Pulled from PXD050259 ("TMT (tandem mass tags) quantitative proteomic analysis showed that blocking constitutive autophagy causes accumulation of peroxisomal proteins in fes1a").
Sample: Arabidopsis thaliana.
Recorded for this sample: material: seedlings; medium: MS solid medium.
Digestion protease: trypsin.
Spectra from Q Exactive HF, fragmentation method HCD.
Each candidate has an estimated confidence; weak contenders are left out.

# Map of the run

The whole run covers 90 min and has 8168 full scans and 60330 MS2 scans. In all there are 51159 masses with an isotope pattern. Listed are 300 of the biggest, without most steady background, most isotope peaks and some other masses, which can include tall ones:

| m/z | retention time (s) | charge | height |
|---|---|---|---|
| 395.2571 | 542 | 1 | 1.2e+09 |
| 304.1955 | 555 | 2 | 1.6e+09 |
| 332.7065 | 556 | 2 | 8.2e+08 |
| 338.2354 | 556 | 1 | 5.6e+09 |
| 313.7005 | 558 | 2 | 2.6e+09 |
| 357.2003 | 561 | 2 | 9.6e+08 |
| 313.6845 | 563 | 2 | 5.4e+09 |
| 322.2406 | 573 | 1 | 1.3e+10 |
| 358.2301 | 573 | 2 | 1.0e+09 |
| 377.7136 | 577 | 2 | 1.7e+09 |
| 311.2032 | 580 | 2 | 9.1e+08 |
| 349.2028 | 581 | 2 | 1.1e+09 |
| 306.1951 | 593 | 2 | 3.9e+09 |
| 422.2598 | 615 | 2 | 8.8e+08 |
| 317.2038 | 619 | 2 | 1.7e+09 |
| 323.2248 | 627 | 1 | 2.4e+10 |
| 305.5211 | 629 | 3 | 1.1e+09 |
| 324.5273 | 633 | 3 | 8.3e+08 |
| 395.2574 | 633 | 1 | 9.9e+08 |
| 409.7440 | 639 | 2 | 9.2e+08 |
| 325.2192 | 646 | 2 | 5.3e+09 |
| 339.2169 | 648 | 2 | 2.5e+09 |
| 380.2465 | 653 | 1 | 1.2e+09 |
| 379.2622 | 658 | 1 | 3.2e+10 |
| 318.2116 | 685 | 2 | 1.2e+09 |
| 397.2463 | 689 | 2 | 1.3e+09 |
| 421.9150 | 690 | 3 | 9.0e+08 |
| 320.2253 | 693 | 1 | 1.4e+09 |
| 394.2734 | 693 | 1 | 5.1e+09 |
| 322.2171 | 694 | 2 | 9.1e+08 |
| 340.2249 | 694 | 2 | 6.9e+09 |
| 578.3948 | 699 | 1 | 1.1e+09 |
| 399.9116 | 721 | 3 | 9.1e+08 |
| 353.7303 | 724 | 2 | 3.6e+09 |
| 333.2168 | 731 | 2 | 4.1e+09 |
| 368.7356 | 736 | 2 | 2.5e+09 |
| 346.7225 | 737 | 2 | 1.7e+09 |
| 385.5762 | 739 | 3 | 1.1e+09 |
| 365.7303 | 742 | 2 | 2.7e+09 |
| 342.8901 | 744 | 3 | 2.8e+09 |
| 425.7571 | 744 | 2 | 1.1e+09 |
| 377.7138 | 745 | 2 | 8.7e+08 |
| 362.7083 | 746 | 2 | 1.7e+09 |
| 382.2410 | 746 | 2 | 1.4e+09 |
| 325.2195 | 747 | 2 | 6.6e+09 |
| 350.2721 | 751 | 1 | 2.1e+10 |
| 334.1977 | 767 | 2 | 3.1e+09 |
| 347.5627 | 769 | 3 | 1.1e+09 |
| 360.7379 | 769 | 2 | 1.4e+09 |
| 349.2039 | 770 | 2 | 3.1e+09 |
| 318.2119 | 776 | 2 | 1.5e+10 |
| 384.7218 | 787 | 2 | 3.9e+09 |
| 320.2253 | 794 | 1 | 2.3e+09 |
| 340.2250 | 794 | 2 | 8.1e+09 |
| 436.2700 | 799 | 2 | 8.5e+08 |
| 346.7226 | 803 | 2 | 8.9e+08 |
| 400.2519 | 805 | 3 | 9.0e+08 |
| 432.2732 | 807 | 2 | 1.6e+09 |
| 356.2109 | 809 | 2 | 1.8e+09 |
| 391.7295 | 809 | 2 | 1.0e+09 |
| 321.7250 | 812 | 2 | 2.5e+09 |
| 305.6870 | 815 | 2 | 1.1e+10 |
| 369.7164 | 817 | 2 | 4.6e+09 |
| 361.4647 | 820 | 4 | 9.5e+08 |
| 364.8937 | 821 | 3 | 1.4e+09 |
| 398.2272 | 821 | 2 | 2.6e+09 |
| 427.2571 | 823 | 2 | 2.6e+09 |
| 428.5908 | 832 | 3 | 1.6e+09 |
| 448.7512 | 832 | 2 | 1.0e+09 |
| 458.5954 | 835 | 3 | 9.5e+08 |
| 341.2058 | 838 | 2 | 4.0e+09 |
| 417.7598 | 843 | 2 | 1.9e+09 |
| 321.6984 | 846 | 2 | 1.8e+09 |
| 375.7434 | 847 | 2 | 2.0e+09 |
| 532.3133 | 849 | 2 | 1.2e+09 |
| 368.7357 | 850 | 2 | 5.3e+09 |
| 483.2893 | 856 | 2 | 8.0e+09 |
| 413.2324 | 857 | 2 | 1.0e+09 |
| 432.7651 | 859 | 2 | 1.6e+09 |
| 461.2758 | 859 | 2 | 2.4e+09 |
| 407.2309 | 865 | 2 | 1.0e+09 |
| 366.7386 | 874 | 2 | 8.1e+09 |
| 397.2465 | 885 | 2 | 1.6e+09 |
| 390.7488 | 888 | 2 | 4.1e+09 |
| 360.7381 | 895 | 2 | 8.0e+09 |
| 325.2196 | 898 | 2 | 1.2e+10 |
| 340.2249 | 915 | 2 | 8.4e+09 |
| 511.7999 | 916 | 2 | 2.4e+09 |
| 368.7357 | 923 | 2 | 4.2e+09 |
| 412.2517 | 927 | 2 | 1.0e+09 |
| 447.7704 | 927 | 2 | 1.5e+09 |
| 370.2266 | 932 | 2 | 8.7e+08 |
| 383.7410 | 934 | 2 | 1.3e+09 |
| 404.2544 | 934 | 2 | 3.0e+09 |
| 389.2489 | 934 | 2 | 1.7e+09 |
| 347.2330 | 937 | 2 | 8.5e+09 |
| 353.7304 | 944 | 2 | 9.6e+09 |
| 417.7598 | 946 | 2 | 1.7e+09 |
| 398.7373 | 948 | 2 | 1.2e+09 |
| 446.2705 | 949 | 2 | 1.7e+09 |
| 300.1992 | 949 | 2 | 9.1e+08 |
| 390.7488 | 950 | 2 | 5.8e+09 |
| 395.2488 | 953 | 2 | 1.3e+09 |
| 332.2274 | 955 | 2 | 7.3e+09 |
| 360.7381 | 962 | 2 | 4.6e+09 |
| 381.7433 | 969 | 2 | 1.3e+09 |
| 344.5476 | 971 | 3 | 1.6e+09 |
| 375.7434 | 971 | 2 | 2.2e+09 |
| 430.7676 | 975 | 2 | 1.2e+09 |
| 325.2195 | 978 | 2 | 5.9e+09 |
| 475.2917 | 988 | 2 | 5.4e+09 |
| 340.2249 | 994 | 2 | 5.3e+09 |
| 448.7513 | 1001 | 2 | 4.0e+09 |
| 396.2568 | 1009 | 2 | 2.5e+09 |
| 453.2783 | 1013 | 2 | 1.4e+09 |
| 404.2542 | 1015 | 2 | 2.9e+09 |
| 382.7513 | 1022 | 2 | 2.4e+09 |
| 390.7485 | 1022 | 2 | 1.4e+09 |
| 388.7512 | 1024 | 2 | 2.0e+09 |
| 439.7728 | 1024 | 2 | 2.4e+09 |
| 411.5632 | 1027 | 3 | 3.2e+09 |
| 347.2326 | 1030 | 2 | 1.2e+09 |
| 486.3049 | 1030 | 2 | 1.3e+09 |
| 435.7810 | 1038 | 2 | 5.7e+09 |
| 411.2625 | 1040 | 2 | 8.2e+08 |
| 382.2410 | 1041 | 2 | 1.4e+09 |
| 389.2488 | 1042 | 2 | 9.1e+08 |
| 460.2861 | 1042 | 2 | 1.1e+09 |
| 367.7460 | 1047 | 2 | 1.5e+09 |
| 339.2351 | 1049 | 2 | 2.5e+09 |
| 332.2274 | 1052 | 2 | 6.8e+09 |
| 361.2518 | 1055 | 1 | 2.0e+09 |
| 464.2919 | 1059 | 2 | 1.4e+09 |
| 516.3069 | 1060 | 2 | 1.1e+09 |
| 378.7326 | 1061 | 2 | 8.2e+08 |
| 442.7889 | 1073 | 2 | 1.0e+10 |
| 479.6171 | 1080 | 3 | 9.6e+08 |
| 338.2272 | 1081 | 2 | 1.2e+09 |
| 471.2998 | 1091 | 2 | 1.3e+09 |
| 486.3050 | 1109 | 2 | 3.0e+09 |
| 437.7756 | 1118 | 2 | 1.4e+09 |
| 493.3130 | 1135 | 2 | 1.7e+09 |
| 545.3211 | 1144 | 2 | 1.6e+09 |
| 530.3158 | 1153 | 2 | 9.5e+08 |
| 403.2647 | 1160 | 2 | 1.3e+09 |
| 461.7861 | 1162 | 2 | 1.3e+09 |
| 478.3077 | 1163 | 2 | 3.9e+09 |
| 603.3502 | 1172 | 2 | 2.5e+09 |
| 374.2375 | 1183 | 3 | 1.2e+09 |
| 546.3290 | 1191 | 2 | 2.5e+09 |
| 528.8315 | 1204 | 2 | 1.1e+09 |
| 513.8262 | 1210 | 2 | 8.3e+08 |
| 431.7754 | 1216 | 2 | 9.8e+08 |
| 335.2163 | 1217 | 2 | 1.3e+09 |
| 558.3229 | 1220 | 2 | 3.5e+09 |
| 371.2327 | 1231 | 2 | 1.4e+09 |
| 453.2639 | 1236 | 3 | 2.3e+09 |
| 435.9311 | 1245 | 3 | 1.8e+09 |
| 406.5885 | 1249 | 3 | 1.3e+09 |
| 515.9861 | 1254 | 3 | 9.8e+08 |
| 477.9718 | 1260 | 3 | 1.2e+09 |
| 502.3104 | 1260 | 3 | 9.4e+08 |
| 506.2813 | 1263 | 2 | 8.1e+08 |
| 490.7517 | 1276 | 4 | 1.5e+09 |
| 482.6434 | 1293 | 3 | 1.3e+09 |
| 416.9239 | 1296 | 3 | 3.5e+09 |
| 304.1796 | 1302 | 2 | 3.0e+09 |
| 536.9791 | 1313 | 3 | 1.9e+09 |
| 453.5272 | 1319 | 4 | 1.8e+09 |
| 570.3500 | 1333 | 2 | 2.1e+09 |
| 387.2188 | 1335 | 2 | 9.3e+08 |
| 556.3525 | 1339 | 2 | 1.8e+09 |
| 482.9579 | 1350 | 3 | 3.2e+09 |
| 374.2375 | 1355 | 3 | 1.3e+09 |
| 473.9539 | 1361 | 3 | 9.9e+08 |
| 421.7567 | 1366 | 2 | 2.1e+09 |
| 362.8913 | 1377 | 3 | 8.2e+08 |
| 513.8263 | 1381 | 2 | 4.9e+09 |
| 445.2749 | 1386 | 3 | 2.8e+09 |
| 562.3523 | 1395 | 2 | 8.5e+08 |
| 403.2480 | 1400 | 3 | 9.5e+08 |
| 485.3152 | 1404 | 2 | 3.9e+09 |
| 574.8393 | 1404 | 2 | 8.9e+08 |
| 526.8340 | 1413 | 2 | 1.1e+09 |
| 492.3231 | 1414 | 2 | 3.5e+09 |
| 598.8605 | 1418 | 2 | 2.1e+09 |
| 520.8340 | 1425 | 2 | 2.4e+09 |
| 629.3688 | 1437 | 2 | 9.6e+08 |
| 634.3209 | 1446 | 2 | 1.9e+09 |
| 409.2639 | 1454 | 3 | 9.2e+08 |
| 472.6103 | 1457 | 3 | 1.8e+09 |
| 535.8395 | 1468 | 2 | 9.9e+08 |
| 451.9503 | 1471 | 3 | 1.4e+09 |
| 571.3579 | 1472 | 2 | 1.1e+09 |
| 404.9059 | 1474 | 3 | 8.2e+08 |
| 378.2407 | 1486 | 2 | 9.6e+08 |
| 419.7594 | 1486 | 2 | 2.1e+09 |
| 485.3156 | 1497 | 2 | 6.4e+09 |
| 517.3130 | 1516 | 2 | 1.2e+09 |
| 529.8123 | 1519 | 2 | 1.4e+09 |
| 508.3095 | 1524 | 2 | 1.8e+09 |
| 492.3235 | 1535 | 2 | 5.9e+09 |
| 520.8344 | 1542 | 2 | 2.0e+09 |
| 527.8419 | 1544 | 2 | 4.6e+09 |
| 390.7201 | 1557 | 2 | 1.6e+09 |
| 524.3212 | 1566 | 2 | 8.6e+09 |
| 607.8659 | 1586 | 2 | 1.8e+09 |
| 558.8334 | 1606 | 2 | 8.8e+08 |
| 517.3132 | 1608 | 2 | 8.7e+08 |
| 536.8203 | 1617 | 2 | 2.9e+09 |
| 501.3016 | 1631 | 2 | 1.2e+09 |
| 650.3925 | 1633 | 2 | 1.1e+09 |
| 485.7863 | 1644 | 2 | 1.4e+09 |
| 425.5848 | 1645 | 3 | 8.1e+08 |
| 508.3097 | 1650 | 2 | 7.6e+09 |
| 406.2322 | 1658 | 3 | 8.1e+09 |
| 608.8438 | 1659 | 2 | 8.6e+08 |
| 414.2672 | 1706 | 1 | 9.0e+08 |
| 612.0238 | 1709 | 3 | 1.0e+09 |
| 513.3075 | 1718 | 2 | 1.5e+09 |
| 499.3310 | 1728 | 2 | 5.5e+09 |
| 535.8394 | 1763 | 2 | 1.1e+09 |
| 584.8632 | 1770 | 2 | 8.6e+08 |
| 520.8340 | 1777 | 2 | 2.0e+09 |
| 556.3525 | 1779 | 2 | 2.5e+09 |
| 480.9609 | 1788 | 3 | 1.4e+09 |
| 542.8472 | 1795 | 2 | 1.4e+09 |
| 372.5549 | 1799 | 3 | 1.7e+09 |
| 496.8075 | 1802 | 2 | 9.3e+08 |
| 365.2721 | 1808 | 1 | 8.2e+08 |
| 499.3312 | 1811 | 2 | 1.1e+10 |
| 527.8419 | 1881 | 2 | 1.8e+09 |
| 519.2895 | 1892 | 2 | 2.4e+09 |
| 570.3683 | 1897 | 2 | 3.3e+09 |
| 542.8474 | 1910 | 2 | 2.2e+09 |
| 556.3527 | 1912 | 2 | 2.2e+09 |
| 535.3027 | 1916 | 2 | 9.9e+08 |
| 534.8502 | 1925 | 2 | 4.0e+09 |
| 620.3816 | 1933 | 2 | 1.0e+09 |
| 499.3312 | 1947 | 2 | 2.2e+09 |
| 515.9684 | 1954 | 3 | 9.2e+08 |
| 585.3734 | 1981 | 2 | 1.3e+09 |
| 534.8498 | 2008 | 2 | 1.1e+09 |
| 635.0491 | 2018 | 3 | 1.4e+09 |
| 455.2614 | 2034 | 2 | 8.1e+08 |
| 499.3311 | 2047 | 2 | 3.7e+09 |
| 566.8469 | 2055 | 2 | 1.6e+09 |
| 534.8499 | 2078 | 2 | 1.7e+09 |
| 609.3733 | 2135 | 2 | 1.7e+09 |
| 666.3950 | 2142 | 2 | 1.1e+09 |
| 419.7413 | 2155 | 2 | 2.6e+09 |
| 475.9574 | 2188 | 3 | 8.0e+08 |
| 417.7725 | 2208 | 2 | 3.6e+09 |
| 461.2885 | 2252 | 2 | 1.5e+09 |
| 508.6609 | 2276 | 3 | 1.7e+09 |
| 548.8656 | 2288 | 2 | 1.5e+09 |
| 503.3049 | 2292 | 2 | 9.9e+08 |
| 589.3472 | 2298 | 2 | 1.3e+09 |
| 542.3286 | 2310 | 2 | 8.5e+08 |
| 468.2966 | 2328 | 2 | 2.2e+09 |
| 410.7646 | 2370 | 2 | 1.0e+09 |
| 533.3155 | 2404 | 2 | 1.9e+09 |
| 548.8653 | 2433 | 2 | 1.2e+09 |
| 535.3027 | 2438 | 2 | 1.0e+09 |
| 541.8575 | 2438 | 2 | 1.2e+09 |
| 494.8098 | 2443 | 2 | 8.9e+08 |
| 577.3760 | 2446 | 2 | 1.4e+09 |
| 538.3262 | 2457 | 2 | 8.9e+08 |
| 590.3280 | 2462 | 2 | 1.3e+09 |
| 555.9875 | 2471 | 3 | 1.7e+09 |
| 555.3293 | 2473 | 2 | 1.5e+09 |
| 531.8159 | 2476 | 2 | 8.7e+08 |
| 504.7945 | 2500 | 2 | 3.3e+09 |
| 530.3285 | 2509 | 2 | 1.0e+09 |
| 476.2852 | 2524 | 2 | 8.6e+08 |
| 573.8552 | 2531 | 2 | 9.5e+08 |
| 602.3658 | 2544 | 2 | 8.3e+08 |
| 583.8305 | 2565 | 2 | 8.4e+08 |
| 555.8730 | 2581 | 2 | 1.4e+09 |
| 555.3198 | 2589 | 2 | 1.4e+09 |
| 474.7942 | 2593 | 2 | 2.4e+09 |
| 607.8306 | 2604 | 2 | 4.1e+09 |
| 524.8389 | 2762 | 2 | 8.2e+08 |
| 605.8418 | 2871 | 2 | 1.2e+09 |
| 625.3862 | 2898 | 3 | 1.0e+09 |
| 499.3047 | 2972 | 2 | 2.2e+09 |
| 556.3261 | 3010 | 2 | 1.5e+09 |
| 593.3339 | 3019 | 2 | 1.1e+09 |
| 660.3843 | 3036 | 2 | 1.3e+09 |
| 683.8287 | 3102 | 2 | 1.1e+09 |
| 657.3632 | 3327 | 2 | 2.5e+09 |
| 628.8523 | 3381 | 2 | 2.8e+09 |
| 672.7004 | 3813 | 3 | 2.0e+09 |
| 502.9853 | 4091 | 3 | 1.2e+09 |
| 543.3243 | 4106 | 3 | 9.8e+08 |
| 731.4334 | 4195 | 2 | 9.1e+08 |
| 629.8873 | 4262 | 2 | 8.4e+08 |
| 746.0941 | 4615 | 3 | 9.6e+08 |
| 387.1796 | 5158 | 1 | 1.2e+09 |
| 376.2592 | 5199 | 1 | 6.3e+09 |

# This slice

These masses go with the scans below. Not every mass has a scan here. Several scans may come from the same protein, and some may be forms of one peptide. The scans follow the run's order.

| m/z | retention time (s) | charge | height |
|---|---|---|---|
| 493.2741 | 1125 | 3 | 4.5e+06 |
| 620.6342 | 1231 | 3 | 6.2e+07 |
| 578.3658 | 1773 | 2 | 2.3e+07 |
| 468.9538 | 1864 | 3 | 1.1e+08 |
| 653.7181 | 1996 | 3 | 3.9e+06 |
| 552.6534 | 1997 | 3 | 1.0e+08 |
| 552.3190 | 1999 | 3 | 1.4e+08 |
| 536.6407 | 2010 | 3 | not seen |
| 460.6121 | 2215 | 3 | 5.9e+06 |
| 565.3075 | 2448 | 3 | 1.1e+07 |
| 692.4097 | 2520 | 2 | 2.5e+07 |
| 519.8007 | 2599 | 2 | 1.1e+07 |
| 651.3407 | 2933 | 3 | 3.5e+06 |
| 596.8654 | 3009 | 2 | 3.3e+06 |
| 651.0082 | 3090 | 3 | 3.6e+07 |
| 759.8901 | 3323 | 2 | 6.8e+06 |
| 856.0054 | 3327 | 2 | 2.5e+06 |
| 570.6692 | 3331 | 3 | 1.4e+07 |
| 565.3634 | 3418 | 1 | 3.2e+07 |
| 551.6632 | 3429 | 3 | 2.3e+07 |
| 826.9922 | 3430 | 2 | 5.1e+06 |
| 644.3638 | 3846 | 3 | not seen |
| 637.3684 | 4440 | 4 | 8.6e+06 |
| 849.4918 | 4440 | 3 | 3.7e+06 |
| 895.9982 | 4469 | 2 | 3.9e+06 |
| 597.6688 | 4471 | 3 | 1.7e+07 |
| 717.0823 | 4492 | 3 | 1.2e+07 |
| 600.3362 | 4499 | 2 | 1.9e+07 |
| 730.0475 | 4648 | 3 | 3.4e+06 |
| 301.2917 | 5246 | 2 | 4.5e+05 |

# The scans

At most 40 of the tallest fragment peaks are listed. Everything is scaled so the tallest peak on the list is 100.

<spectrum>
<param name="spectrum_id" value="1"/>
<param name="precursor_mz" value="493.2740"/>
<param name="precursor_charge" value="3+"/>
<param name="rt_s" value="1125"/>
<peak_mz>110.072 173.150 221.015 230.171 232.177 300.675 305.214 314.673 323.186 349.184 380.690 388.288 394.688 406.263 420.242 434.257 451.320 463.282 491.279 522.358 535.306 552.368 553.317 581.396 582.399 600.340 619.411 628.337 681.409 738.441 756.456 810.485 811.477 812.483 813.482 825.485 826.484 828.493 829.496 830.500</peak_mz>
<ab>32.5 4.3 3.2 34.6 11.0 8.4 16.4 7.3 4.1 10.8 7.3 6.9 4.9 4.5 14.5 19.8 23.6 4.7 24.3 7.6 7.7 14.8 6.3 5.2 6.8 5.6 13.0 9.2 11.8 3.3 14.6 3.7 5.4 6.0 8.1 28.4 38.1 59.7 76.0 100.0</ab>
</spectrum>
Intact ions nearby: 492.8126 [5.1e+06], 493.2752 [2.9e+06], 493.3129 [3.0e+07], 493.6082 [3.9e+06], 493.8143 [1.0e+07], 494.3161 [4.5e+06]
Annotated peaks: {"451.320": "y1+", "522.358": "y2+", "619.411": "y3+", "420.242": "b1+", "491.279": "b2+", "628.337": "b3+", "314.673": "b3++", "394.688": "b4++", "463.282": "a2+", "600.340": "a3+", "110.072": "immonium H", "305.214": "intact tag"}
Top hit: [TMTpro]-DAHC[Carbamidomethyl]APAK[TMTpro], confident, 99%

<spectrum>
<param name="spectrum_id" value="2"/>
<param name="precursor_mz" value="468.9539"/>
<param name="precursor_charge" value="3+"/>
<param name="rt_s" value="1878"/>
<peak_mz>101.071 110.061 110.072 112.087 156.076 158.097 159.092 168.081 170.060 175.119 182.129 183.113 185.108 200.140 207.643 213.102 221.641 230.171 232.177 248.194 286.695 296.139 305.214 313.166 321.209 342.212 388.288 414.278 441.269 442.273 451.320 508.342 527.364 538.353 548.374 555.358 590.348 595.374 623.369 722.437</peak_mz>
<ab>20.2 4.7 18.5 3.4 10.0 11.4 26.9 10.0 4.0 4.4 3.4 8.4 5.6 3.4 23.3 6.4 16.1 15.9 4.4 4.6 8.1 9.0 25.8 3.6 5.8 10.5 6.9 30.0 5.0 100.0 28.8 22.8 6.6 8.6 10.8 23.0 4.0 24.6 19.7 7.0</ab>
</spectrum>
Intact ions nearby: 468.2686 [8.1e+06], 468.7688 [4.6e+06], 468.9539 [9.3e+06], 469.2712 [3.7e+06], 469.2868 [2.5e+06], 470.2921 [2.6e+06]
Annotated peaks: {"451.320": "y1+", "508.342": "y2+", "623.369": "y3+", "722.437": "y4+", "442.273": "b1+", "221.641": "b1++", "555.358": "b2+", "342.212": "b3++", "414.278": "a1+", "527.364": "a2+", "101.071": "immonium Q", "110.072": "immonium H", "305.214": "intact tag"}
Top hit: [TMTpro]-HIQVDGK[TMTpro], probable, 85%

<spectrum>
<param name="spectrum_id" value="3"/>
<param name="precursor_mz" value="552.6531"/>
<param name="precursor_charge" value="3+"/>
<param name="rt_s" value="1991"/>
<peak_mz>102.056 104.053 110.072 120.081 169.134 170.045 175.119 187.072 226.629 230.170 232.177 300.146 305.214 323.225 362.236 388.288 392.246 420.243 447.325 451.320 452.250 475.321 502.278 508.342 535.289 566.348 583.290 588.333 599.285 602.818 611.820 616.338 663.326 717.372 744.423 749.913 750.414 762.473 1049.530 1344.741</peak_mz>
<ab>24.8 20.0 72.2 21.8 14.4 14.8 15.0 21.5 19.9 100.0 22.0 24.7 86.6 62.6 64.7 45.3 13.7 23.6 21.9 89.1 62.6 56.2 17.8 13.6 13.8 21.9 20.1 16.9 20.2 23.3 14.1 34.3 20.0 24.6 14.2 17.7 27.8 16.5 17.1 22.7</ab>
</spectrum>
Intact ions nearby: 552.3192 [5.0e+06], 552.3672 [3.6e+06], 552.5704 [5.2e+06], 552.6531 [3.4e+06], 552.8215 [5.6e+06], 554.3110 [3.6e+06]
Annotated peaks: {"451.320": "y1+", "566.348": "y2+", "762.473": "y4+", "420.243": "b1+", "602.818": "b8++", "616.338": "b3-NH3+", "392.246": "a1+", "305.214": "intact tag"}
Top hit: [TMTpro]-DRGPYPVDK[TMTpro] with an M+1 precursor, confident, 99%

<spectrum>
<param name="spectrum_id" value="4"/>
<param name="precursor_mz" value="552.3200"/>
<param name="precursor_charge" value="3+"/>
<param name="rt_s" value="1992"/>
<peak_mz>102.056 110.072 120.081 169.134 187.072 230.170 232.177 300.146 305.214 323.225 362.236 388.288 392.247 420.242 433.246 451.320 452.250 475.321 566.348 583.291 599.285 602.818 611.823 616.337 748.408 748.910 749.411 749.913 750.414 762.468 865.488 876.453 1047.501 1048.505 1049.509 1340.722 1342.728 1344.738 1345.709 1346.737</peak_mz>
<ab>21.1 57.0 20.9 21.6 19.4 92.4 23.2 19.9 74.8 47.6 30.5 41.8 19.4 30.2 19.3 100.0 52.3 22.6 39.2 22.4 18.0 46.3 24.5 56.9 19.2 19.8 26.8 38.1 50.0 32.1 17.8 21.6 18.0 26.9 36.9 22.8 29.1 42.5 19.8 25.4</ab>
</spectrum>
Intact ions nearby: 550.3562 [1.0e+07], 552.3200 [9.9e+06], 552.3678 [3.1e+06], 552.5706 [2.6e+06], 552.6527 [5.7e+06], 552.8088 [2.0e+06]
Annotated peaks: {"451.320": "y1+", "566.348": "y2+", "762.468": "y4+", "420.242": "b1+", "602.818": "b8++", "616.337": "b3-NH3+", "876.453": "b5-NH3+", "392.247": "a1+", "305.214": "intact tag"}
Top hit: [TMTpro]-DRGPYPVDK[TMTpro], confident, 99%

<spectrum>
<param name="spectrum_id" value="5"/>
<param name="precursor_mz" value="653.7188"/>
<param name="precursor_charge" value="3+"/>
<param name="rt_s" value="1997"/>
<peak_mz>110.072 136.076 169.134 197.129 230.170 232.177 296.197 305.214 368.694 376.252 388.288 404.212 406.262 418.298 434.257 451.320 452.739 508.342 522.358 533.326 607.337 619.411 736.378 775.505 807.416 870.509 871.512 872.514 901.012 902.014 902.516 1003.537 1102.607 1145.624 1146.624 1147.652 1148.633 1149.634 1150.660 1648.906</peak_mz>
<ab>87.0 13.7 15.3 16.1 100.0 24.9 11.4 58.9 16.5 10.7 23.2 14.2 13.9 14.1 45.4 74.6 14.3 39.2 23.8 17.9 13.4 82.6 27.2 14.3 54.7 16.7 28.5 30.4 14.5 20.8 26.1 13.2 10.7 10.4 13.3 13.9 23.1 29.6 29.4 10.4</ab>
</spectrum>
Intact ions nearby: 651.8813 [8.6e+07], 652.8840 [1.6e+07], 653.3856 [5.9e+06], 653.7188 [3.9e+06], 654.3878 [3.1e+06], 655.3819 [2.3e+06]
Annotated peaks: {"451.320": "y1+", "522.358": "y2+", "619.411": "y3+", "607.337": "b3+", "736.378": "b4+", "807.416": "b5+", "1003.537": "b7+", "1102.607": "b8+", "296.197": "int(PVV)", "110.072": "immonium H", "305.214": "intact tag"}
Top hit: [TMTpro]-SSQEAPVVVHPAK[TMTpro] with an M+2 precursor, confident, 99%

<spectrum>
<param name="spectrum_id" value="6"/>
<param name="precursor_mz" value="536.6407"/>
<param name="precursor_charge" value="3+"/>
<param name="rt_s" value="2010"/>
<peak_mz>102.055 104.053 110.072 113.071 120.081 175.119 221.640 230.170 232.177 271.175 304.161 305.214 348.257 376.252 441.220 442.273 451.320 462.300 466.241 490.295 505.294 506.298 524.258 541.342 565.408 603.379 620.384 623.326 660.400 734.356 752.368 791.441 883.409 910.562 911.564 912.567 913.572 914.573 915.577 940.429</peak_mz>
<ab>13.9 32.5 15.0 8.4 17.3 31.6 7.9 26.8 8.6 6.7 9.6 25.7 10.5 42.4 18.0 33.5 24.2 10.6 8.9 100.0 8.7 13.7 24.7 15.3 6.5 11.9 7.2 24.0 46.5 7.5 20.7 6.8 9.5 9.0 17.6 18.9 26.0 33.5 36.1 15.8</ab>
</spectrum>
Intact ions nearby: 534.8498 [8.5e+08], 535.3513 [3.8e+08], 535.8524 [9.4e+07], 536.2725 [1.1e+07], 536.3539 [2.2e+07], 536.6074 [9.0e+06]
Annotated peaks: {"451.320": "y1+", "442.273": "b1+", "221.640": "b1++", "541.342": "b2+", "271.175": "b2++", "102.055": "immonium E", "104.053": "immonium M", "110.072": "immonium H", "305.214": "intact tag"}
Top hit: [TMTpro]-HVIMEGGEK[TMTpro], likely, 80%

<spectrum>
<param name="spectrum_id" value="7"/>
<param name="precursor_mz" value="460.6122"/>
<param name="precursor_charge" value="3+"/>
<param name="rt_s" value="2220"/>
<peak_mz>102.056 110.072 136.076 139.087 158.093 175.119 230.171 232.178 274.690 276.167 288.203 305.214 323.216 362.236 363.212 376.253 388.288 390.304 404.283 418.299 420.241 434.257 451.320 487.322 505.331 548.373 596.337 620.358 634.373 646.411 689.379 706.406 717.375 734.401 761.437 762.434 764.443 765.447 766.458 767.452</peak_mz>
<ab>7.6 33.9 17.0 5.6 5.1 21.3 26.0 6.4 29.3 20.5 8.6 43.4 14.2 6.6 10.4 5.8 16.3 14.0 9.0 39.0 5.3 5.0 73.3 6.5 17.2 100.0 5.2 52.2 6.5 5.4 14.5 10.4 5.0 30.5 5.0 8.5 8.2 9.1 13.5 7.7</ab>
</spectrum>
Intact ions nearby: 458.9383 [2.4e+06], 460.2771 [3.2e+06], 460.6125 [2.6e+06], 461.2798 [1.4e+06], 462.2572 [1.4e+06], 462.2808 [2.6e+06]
Annotated peaks: no ion series assigned
Top hit: no peptide assigned

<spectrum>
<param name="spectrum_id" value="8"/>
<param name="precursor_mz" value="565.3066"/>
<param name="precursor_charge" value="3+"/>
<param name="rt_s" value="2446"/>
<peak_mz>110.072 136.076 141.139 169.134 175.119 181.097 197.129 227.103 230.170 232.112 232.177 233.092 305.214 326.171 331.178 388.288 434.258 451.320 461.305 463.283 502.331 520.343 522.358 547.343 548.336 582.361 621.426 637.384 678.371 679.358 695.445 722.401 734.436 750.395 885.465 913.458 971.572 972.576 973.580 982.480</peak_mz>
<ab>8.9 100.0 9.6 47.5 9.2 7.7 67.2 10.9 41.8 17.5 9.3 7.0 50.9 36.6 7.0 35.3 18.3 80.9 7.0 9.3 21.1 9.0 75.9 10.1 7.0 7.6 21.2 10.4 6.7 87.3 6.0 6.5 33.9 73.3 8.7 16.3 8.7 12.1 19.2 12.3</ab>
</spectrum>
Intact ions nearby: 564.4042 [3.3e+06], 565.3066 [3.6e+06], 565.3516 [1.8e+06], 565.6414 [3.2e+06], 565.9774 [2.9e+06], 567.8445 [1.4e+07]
Annotated peaks: {"451.320": "y1+", "522.358": "y2+", "621.426": "y3+", "463.283": "b2+", "679.358": "b4+", "750.395": "b5+", "913.458": "b6+", "722.401": "a5+", "885.465": "a6+", "136.076": "immonium Y", "305.214": "intact tag"}
Top hit: [TMTpro]-GTTDAYC[Carbamidomethyl]VAK[TMTpro], confident, 99%

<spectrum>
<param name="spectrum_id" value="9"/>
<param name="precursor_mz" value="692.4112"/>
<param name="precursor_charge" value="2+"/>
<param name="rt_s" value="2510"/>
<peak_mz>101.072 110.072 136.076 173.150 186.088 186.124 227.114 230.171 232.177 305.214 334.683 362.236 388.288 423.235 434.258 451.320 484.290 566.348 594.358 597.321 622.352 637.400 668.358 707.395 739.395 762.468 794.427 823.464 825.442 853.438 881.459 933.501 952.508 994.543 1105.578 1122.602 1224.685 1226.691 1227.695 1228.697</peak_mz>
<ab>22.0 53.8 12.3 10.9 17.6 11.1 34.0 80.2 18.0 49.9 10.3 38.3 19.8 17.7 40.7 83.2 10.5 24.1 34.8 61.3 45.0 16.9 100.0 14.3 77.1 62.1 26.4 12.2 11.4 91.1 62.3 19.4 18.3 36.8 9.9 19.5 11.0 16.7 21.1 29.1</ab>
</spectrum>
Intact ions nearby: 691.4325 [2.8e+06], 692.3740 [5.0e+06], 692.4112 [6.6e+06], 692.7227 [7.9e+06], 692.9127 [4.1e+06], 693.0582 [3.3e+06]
Relative to scan 4, the neutral mass is about 271.13 Da lighter. Recurring here: scan 4's y1+, y2+ and y4+.
Annotated peaks: {"451.320": "y1+", "566.348": "y2+", "762.468": "y4+", "362.236": "b1+", "622.352": "b3+", "933.501": "b6+", "594.358": "a3+", "136.076": "immonium Y", "305.214": "intact tag"}
Top hit: [TMTpro]-GPYPVDK[TMTpro], confident, 98%

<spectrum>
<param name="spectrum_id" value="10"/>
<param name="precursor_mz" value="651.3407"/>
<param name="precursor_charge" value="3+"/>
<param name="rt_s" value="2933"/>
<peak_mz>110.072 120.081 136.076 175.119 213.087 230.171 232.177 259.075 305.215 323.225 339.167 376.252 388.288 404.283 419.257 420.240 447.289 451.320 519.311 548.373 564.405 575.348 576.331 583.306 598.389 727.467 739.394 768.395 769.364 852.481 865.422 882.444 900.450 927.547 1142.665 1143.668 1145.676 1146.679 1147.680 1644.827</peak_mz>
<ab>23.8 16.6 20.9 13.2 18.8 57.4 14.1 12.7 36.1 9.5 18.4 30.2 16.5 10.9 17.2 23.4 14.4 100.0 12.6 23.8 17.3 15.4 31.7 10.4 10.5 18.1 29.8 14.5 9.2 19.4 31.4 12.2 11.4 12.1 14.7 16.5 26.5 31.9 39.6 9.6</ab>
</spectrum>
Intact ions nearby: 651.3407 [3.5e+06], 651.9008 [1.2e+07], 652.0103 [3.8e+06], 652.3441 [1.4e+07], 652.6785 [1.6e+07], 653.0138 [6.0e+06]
Annotated peaks: {"451.320": "y1+", "598.389": "y2+", "404.283": "b1+", "519.311": "b2+", "865.422": "b6+", "120.081": "immonium F", "305.215": "intact tag"}
Top hit: [TMTpro]-VDSSGDVC[Carbamidomethyl]GATFK[TMTpro] with an M+1 precursor, likely, 80%

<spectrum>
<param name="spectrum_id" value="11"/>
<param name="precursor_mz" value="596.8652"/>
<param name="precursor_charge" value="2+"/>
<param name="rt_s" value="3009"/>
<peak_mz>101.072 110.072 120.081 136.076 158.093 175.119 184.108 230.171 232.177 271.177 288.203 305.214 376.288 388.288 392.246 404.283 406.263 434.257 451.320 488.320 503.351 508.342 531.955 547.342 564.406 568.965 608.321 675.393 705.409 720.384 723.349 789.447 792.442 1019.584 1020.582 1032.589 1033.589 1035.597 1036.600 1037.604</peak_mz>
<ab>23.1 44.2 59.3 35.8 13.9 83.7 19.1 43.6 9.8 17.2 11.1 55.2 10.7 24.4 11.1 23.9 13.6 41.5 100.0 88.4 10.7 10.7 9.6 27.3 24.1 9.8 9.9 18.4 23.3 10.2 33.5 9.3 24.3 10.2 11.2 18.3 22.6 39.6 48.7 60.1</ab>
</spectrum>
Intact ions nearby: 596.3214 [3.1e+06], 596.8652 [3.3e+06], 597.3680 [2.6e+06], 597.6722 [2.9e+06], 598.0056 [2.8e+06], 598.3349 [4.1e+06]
Annotated peaks: {"175.119": "y1+", "288.203": "y2+", "488.320": "y4+", "789.447": "y7+", "404.283": "b1+", "503.351": "b2+", "705.409": "b4+", "792.442": "b5+", "158.093": "y1-NH3+", "271.177": "y2-NH3+", "376.288": "a1+", "305.214": "intact tag"}
Top hit: [TMTpro]-VVSDSIIR, confident, 99%

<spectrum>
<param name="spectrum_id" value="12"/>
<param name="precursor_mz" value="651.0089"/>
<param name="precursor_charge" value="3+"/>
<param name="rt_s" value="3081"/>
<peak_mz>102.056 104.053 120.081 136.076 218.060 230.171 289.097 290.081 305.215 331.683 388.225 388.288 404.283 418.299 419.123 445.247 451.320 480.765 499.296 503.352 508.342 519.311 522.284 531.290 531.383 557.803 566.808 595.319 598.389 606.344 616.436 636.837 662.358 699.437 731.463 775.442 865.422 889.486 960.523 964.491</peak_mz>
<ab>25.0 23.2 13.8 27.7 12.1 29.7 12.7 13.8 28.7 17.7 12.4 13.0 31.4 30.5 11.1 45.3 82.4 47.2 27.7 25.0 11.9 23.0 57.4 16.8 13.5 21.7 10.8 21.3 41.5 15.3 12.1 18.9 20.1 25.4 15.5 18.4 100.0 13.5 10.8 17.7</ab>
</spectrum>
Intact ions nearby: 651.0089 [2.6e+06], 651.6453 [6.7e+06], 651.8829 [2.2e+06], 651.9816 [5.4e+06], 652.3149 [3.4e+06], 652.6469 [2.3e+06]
Annotated peaks: {"451.320": "y1+", "598.389": "y2+", "699.437": "y3+", "404.283": "b1+", "519.311": "b2+", "606.344": "b3+", "865.422": "b6+", "964.491": "b7+", "289.097": "int(C[Carbamidomethyl]GA)", "120.081": "immonium F", "305.215": "intact tag"}
Top hit: [TMTpro]-VDSSGDVC[Carbamidomethyl]GATFK[TMTpro], confident, 99%

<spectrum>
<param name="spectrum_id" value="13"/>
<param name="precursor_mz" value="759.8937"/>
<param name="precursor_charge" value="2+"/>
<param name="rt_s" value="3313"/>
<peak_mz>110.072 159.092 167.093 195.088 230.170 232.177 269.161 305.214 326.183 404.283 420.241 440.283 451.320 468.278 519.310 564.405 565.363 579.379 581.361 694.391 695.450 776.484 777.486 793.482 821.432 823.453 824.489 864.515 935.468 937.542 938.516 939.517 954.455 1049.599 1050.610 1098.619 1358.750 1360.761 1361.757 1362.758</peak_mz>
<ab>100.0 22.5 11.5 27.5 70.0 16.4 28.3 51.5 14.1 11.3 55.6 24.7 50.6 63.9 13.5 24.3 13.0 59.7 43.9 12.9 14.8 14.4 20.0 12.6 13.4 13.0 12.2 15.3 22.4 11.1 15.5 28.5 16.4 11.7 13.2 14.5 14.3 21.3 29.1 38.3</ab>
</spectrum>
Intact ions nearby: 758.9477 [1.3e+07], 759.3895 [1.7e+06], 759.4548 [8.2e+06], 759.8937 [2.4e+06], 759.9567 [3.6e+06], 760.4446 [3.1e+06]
Annotated peaks: {"269.161": "y2+", "326.183": "y3+", "404.283": "b1+", "519.310": "b2+", "821.432": "b5+", "935.468": "b6+", "110.072": "immonium H", "159.092": "immonium W", "305.214": "intact tag"}
Top hit: [TMTpro]-VDSSQNWAGHI with an M+1 precursor, likely, 80%

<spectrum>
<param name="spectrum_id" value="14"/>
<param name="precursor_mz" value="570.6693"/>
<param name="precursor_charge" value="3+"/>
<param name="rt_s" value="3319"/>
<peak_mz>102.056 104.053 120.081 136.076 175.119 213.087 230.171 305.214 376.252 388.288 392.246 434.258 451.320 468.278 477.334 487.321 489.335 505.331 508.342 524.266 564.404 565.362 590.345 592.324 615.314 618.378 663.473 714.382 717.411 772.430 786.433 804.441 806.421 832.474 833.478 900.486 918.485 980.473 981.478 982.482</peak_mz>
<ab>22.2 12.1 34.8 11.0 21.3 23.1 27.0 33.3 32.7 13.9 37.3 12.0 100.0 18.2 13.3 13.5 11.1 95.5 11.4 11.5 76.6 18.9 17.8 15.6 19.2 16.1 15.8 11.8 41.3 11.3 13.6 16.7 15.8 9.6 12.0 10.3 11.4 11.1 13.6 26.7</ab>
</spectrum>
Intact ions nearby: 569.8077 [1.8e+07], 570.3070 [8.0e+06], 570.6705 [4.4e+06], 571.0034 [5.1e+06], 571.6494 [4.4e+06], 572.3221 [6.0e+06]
Annotated peaks: {"451.320": "y1+", "564.404": "y2+", "663.473": "y3+", "392.246": "b1+", "505.331": "b2+", "717.411": "b4+", "804.441": "b5+", "918.485": "b6+", "487.321": "b2-H2O+", "786.433": "b5-H2O+", "477.334": "a2+", "213.087": "int(PD)", "102.056": "immonium E", "305.214": "intact tag"}
Top hit: [TMTpro]-SLPDSNEVLK[TMTpro], confident, 99%

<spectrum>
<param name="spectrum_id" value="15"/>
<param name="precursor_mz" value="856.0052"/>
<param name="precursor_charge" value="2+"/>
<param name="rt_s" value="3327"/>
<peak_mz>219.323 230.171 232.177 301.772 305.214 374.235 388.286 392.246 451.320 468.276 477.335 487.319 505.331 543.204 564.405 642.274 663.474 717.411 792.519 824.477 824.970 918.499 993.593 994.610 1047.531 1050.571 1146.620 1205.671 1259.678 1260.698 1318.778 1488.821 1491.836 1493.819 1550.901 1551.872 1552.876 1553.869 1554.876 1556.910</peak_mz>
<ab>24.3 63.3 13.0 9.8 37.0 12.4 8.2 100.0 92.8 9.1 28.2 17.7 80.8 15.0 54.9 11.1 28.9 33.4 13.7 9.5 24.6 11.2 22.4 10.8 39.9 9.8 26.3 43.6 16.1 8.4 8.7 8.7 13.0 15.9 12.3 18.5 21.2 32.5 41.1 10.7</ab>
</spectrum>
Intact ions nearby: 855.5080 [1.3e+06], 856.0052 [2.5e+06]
Annotated peaks: {"451.320": "y1+", "564.405": "y2+", "663.474": "y3+", "792.519": "y4+", "993.593": "y6+", "1205.671": "y8+", "392.246": "b1+", "505.331": "b2+", "717.411": "b4+", "1047.531": "b7+", "1259.678": "b9+", "487.319": "b2-H2O+", "477.335": "a2+", "543.204": "int(PDSNE)", "642.274": "int(PDSNEV)", "305.214": "intact tag"}
Top hit: [TMTpro]-SLPDSNEVLK[TMTpro] with an M+1 precursor, confident, 99%

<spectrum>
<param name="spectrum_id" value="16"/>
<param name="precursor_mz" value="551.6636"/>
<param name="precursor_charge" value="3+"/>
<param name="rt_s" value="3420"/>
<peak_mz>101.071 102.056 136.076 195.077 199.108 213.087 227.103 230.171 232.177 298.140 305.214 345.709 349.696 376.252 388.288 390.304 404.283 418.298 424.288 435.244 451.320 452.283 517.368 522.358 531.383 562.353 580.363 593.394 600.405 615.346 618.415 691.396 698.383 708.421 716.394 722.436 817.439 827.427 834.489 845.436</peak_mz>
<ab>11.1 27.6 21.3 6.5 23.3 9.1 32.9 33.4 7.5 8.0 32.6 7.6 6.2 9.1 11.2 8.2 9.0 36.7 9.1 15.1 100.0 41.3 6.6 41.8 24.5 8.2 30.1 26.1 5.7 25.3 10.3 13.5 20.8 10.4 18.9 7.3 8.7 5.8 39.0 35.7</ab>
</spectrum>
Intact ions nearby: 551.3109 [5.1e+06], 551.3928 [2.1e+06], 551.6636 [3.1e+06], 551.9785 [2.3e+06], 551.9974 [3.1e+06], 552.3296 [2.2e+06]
Annotated peaks: {"451.320": "y1+", "522.358": "y2+", "593.394": "y3+", "722.436": "y4+", "418.298": "b1+", "531.383": "b2+", "618.415": "b3+", "834.489": "b5+", "600.405": "b3-H2O+", "390.304": "a1+", "298.140": "int(PEA)", "102.056": "immonium E", "305.214": "intact tag"}
Top hit: [TMTpro]-LLSTDPEAAK[TMTpro], confident, 99%

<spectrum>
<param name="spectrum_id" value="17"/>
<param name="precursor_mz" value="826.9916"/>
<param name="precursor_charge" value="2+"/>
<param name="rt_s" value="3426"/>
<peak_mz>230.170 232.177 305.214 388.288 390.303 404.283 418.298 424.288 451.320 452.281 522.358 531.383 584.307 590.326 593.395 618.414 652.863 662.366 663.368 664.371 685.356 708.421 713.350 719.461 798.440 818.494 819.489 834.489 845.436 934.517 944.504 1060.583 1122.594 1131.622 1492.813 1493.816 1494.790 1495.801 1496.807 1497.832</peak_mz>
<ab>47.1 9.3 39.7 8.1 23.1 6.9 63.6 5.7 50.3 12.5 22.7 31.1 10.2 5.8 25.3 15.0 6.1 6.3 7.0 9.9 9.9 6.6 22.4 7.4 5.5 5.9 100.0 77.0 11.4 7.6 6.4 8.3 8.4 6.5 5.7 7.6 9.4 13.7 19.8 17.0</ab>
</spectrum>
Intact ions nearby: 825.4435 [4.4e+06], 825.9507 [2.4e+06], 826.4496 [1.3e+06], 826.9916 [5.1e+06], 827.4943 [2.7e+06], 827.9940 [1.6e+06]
Same neutral mass as scan 16, at another charge and at about the same time. Recurring here: scan 16's b1+, b2+, b3+, b5+, y1+, y2+ and y3+.
Annotated peaks: {"451.320": "y1+", "522.358": "y2+", "593.395": "y3+", "819.489": "y5+", "934.517": "y6+", "1122.594": "y8+", "418.298": "b1+", "531.383": "b2+", "618.414": "b3+", "719.461": "b4+", "834.489": "b5+", "1060.583": "b7+", "1131.622": "b8+", "390.303": "a1+", "305.214": "intact tag"}
Top hit: [TMTpro]-LLSTDPEAAK[TMTpro], confident, 99%

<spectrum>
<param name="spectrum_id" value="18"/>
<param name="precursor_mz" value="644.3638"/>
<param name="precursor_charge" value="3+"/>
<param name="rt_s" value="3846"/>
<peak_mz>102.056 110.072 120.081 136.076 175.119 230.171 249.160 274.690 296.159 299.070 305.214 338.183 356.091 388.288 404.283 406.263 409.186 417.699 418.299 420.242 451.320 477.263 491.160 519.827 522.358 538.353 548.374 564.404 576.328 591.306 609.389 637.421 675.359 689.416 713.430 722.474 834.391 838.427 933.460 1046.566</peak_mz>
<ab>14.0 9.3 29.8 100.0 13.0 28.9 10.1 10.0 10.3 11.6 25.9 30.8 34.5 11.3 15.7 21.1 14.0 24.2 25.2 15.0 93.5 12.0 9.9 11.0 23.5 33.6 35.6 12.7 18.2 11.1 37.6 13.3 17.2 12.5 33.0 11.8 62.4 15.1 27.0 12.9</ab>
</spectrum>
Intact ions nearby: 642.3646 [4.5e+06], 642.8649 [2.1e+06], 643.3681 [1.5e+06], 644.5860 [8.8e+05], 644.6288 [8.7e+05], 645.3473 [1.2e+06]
Annotated peaks: {"451.320": "y1+", "522.358": "y2+", "609.389": "y3+", "722.474": "y4+", "420.242": "b1+", "477.263": "b2+", "591.306": "b3+", "834.391": "b5+", "933.460": "b6+", "136.076": "immonium Y", "305.214": "intact tag"}
Top hit: [TMTpro]-N[Deamidated]GNQDVIYLSAK[TMTpro], probable, 90%; [TMTpro]-N[Deamidated]GNQDVLYLSAK[TMTpro], unlikely, 5%
I/L variants: identical fragment masses.

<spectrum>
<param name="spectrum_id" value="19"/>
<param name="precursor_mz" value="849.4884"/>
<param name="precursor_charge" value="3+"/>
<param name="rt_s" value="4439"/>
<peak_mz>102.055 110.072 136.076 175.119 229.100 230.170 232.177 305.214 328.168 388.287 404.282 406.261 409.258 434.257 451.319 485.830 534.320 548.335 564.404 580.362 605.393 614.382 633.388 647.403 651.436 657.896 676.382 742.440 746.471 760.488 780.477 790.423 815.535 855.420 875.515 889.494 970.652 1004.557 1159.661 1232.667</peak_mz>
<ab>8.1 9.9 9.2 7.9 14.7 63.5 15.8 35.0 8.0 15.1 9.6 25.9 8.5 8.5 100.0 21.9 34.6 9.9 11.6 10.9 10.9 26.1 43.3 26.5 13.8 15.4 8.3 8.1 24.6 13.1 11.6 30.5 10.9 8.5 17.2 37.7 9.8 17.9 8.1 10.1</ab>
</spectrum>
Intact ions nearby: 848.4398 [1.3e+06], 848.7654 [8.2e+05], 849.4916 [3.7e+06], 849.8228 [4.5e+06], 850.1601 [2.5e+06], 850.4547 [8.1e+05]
Annotated peaks: {"451.319": "y1+", "970.652": "y3+", "485.830": "y3++", "614.382": "y6++", "657.896": "y7++", "406.261": "b1+", "534.320": "b2+", "633.388": "b3+", "746.471": "b4+", "875.515": "b5+", "1004.557": "b6+", "1232.667": "b8+", "605.393": "a3+", "102.055": "immonium E", "305.214": "intact tag"}
Top hit: [TMTpro]-TQVLEELDSAADSK[TMTpro]K[TMTpro], confident, 99%

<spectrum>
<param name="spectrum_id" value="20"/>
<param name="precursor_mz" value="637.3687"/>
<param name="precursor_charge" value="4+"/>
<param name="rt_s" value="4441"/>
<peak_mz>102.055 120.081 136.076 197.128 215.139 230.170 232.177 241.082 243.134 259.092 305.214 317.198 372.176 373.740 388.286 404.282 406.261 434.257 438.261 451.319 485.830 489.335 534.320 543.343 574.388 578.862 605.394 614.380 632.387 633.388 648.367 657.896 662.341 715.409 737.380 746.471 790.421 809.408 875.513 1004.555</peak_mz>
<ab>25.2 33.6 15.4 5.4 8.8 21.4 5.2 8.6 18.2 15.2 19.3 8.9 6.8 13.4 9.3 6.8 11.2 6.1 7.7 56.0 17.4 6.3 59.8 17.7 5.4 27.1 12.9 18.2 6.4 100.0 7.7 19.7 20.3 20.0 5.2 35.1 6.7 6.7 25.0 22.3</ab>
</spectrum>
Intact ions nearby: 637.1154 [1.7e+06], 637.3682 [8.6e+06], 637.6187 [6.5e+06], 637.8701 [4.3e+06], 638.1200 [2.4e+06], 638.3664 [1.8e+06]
The same neutral mass as scan 19, in a different charge state and at about the same time. Shared peaks include scan 19's b3+, b4+, b5+, b6+, y1+, y3++, y6++ and y7++.
Annotated peaks: {"451.319": "y1+", "485.830": "y3++", "543.343": "y4++", "578.862": "y5++", "614.380": "y6++", "657.896": "y7++", "715.409": "y8++", "406.261": "b1+", "534.320": "b2+", "633.388": "b3+", "746.471": "b4+", "875.513": "b5+", "1004.555": "b6+", "605.394": "a3+", "215.139": "int(LE-CO)", "241.082": "int(EE-H2O)", "243.134": "int(LE)", "259.092": "int(EE)", "372.176": "int(LEE)", "102.055": "immonium E", "305.214": "intact tag"}
Top hit: [TMTpro]-TQVLEELDSAADSK[TMTpro]K[TMTpro], confident, 99%

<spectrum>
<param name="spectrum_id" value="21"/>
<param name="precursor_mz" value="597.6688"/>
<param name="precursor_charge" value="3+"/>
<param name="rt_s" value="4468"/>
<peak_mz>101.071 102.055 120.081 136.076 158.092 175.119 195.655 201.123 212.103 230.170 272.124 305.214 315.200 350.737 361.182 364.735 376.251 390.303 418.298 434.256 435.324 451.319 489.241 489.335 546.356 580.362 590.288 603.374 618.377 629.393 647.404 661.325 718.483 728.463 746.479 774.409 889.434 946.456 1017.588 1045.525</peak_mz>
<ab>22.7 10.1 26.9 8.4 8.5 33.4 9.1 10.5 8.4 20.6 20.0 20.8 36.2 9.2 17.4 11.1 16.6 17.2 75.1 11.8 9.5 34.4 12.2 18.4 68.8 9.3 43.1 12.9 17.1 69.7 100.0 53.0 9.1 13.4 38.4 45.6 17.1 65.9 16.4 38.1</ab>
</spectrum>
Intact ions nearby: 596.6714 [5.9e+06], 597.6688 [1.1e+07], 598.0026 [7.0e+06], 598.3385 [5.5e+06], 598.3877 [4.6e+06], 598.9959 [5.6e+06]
Annotated peaks: {"175.119": "y1+", "361.182": "y3+", "489.241": "y4+", "590.288": "y5+", "661.325": "y6+", "774.409": "y7+", "889.434": "y8+", "946.456": "y9+", "1045.525": "y10+", "418.298": "b1+", "546.356": "b2+", "647.404": "b3+", "746.479": "b4+", "1017.588": "b7+", "158.092": "y1-NH3+", "629.393": "b3-H2O+", "728.463": "b4-H2O+", "390.303": "a1+", "201.123": "int(TV)", "272.124": "int(VGD)", "101.071": "immonium Q", "102.055": "immonium E", "305.214": "intact tag"}
Top hit: [TMTpro]-IQTVVGDLATQGER, confident, 99%

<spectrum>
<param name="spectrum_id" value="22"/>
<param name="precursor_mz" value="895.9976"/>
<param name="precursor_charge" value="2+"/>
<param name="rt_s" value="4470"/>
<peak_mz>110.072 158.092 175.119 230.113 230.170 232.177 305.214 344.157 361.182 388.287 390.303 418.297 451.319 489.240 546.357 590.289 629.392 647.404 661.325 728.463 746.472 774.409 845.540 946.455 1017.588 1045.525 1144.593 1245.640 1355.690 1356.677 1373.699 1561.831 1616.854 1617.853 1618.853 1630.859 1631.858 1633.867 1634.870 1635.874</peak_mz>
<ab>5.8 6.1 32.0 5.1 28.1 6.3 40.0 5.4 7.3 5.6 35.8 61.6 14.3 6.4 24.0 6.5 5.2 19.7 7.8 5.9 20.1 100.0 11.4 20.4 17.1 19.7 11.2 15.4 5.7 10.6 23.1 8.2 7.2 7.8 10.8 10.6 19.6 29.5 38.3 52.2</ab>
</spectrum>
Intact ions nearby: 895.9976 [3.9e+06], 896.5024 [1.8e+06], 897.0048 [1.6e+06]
The same neutral mass as scan 21, in a different charge state and at about the same time. Recurring here: that scan's y1+, y3+, y4+, y5+, y6+, y7+, y9+ and y10+.
Annotated peaks: {"175.119": "y1+", "361.182": "y3+", "489.240": "y4+", "590.289": "y5+", "661.325": "y6+", "774.409": "y7+", "946.455": "y9+", "1045.525": "y10+", "1144.593": "y11+", "1245.640": "y12+", "1373.699": "y13+", "418.297": "b1+", "546.357": "b2+", "647.404": "b3+", "746.472": "b4+", "845.540": "b5+", "1017.588": "b7+", "158.092": "y1-NH3+", "344.157": "y3-NH3+", "1355.690": "y13-H2O+", "1356.677": "y13-NH3+", "629.392": "b3-H2O+", "728.463": "b4-H2O+", "390.303": "a1+", "230.113": "int(QT)", "305.214": "intact tag"}
Top hit: [TMTpro]-IQTVVGDLATQGER, confident, 99%

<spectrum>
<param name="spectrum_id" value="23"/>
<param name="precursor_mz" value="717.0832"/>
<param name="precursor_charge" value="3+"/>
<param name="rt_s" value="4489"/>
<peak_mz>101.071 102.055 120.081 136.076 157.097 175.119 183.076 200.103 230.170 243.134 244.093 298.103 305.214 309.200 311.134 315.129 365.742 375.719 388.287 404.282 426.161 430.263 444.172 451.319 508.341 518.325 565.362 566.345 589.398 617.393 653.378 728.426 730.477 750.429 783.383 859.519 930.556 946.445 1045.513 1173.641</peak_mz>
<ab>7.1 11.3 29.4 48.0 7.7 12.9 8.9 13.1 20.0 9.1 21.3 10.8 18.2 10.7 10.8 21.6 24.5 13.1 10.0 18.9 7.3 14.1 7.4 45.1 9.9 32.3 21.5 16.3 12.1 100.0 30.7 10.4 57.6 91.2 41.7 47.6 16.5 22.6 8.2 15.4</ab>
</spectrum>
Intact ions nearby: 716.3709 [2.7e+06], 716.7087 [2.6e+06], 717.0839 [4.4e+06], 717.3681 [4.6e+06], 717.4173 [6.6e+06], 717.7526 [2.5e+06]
Annotated peaks: {"451.319": "y1+", "566.345": "y2+", "653.378": "y3+", "750.429": "y4+", "375.719": "y4++", "404.282": "b1+", "518.325": "b2+", "617.393": "b3+", "730.477": "b4+", "859.519": "b5+", "930.556": "b6+", "1173.641": "b8+", "589.398": "a3+", "200.103": "int(AQ)", "243.134": "int(IE)", "244.093": "int(QD)", "315.129": "int(AQD)", "444.172": "int(EAQD)", "101.071": "immonium Q", "102.055": "immonium E", "305.214": "intact tag"}
Top hit: [TMTpro]-VNVIEAQDLIPSDK[TMTpro], confident, 99%

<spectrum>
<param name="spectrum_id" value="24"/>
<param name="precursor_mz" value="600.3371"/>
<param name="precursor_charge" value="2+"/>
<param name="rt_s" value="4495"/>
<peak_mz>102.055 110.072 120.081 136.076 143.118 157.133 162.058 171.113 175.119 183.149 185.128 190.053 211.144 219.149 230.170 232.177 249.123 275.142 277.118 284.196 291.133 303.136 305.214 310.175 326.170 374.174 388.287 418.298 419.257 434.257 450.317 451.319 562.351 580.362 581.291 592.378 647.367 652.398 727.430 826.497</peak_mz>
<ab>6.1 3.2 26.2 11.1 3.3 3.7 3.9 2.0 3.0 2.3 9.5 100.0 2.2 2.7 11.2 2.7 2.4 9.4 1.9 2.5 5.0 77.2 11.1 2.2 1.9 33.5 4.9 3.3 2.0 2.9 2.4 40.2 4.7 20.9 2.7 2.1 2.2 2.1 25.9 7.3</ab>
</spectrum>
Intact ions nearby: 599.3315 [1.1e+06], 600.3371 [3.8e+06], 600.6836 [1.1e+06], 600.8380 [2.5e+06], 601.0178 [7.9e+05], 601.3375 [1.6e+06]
Annotated peaks: {"451.319": "y1+", "580.362": "y2+", "727.430": "y3+", "826.497": "y4+", "190.053": "b1+", "303.136": "b2+", "374.174": "b3+", "562.351": "y2-H2O+", "310.175": "b3-CH4SO+", "162.058": "a1+", "275.142": "a2+", "143.118": "int(AV-CO)", "157.133": "int(LA-CO)", "171.113": "int(AV)", "185.128": "int(LA)", "249.123": "int(FE-CO)", "277.118": "int(FE)", "284.196": "int(LAV)", "102.055": "immonium E", "120.081": "immonium F", "305.214": "intact tag"}
Top hit: [Acetyl]-M[Oxidation]LAVFEK[TMTpro], confident, 99%

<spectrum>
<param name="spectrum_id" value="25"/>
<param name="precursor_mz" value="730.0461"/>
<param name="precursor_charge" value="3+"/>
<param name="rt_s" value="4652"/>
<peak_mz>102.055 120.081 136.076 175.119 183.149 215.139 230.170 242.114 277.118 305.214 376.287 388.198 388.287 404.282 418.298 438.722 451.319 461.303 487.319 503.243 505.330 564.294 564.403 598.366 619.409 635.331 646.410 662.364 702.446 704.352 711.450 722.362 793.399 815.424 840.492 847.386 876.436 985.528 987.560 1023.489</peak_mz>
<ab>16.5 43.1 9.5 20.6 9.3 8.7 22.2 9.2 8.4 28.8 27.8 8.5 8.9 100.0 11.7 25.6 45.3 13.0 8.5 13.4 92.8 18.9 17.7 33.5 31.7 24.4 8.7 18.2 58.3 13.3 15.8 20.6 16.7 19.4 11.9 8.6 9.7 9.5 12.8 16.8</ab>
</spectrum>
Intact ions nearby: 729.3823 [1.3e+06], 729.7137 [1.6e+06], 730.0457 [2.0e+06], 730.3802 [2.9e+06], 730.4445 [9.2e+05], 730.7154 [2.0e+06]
Annotated peaks: {"175.119": "y1+", "662.364": "y6+", "564.294": "b3+", "635.331": "b4+", "722.362": "b5+", "793.399": "b6+", "1023.489": "b8+", "598.366": "y6-CH4SO+", "711.450": "y7-CH4SO+", "840.492": "y8-CH4SO+", "987.560": "y9-CH4SO+", "704.352": "b5-H2O+", "876.436": "b7-H2O+", "102.055": "immonium E", "120.081": "immonium F", "305.214": "intact tag"}
Top hit: [TMTpro]-SGDASATELFELGAVM[Oxidation]LR with an M+1 precursor, probable, 90%

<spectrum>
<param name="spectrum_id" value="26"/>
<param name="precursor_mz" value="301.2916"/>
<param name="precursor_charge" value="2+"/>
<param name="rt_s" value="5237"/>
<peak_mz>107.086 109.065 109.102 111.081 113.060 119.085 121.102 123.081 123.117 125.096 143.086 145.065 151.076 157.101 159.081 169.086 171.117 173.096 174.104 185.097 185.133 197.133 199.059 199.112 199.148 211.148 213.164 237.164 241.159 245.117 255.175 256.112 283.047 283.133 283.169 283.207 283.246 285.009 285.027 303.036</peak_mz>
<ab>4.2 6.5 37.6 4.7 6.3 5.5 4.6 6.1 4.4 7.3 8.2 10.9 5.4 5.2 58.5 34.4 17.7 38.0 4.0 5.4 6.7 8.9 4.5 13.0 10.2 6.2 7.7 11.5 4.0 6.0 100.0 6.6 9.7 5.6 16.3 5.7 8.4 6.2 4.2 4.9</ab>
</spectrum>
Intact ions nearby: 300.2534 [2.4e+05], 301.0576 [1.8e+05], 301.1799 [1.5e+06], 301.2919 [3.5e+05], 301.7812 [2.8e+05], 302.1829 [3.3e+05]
Annotated peaks: no ion series assigned
Top hit: unidentified

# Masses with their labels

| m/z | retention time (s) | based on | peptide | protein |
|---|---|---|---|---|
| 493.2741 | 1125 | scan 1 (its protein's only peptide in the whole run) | [TMTpro]-DAHC[Carbamidomethyl]APAK[TMTpro] | GULLO2 (rests on one peptide) |
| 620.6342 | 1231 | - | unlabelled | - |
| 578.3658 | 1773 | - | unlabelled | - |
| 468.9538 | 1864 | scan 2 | [TMTpro]-HIQVDGK[TMTpro] | RPS4A (or a close relative) |
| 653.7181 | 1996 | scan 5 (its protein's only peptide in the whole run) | [TMTpro]-SSQEAPVVVHPAK[TMTpro] with an M+2 precursor | YTH domain-containing family protein (A0A384LL64) (rests on one peptide) |
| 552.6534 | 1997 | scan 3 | [TMTpro]-DRGPYPVDK[TMTpro] with an M+1 precursor | DUF3700 domain-containing protein (A0A178U6D3) |
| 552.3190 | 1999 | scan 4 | [TMTpro]-DRGPYPVDK[TMTpro] | DUF3700 domain-containing protein (A0A178U6D3) |
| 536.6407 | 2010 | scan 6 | [TMTpro]-HVIMEGGEK[TMTpro] (uncertain) | FTIP4, if the peptide is right |
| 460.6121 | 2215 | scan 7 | unlabelled | - |
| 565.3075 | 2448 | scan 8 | [TMTpro]-GTTDAYC[Carbamidomethyl]VAK[TMTpro] | FTIP4 (or a close relative) |
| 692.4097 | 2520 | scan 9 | [TMTpro]-GPYPVDK[TMTpro] | DUF3700 domain-containing protein (A0A178U6D3) |
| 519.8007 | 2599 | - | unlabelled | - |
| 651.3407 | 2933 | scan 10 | [TMTpro]-VDSSGDVC[Carbamidomethyl]GATFK[TMTpro] with an M+1 precursor (uncertain) | DUF3700 domain-containing protein (A0A178U6D3), if the peptide is right |
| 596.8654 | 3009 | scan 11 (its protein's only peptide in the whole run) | [TMTpro]-VVSDSIIR | WAP (rests on one peptide) |
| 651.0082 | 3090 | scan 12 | [TMTpro]-VDSSGDVC[Carbamidomethyl]GATFK[TMTpro] | DUF3700 domain-containing protein (A0A178U6D3) |
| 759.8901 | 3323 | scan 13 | [TMTpro]-VDSSQNWAGHI with an M+1 precursor (uncertain) | DUF3700 domain-containing protein (A0A178U6D3), if the peptide is right |
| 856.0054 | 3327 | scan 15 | [TMTpro]-SLPDSNEVLK[TMTpro] with an M+1 precursor | BETAB-AD |
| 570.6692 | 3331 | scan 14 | [TMTpro]-SLPDSNEVLK[TMTpro] | BETAB-AD |
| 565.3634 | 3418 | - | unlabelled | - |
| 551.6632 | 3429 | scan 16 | [TMTpro]-LLSTDPEAAK[TMTpro] | BETAB-AD (or a close relative) |
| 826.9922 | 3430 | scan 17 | [TMTpro]-LLSTDPEAAK[TMTpro] | BETAB-AD (or a close relative) |
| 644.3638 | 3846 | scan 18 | [TMTpro]-N[Deamidated]GNQDVIYLSAK[TMTpro] | BETAB-AD (or a close relative) |
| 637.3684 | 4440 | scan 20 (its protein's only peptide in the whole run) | [TMTpro]-TQVLEELDSAADSK[TMTpro]K[TMTpro] | YTH domain-containing family protein (A0A384LL64) (rests on one peptide) |
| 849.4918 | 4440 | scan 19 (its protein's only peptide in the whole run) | [TMTpro]-TQVLEELDSAADSK[TMTpro]K[TMTpro] | YTH domain-containing family protein (A0A384LL64) (rests on one peptide) |
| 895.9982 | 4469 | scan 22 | [TMTpro]-IQTVVGDLATQGER | FTIP4 (or a close relative) |
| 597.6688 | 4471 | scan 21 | [TMTpro]-IQTVVGDLATQGER | FTIP4 (or a close relative) |
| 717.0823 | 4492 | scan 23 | [TMTpro]-VNVIEAQDLIPSDK[TMTpro] | FTIP4 |
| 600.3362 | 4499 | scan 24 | [Acetyl]-M[Oxidation]LAVFEK[TMTpro] | DUF3700 domain-containing protein (A0A178U6D3) |
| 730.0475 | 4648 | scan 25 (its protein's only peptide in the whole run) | [TMTpro]-SGDASATELFELGAVM[Oxidation]LR with an M+1 precursor | PYG7 (rests on one peptide) |
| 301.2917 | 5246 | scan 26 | unlabelled | - |

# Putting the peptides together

- Scans 3, 4, 9, 12 and 24: 4 peptides of DUF3700 domain-containing protein (At5g43830, A0A178U6D3). These scans cover residues 1-7, 115-123 and 214-226 of its 251 residues. Scans 10 and 13 may belong here too.
- Scans 5, 19 and 20: 2 peptides of YTH domain-containing family protein (At3g13060, A0A384LL64). These scans cover residues 40-52 and 360-374 of its 634 residues.
- Scans 8, 21, 22 and 23: 3 peptides of FT-interacting protein 4 (FTIP4, Q9C8H3). These scans cover residues 205-218, 386-395 and 691-704 of its 776 residues. 2 of the peptides could also come from a close relative. Scan 6 may belong here too.
- Scans 14, 15, 16, 17 and 18: 3 peptides of Beta-adaptin-like protein B (BETAB-AD, Q9SUS3). These scans cover residues 530-539, 799-808 and 838-849 of its 894 residues. 2 of the peptides could also come from a close relative.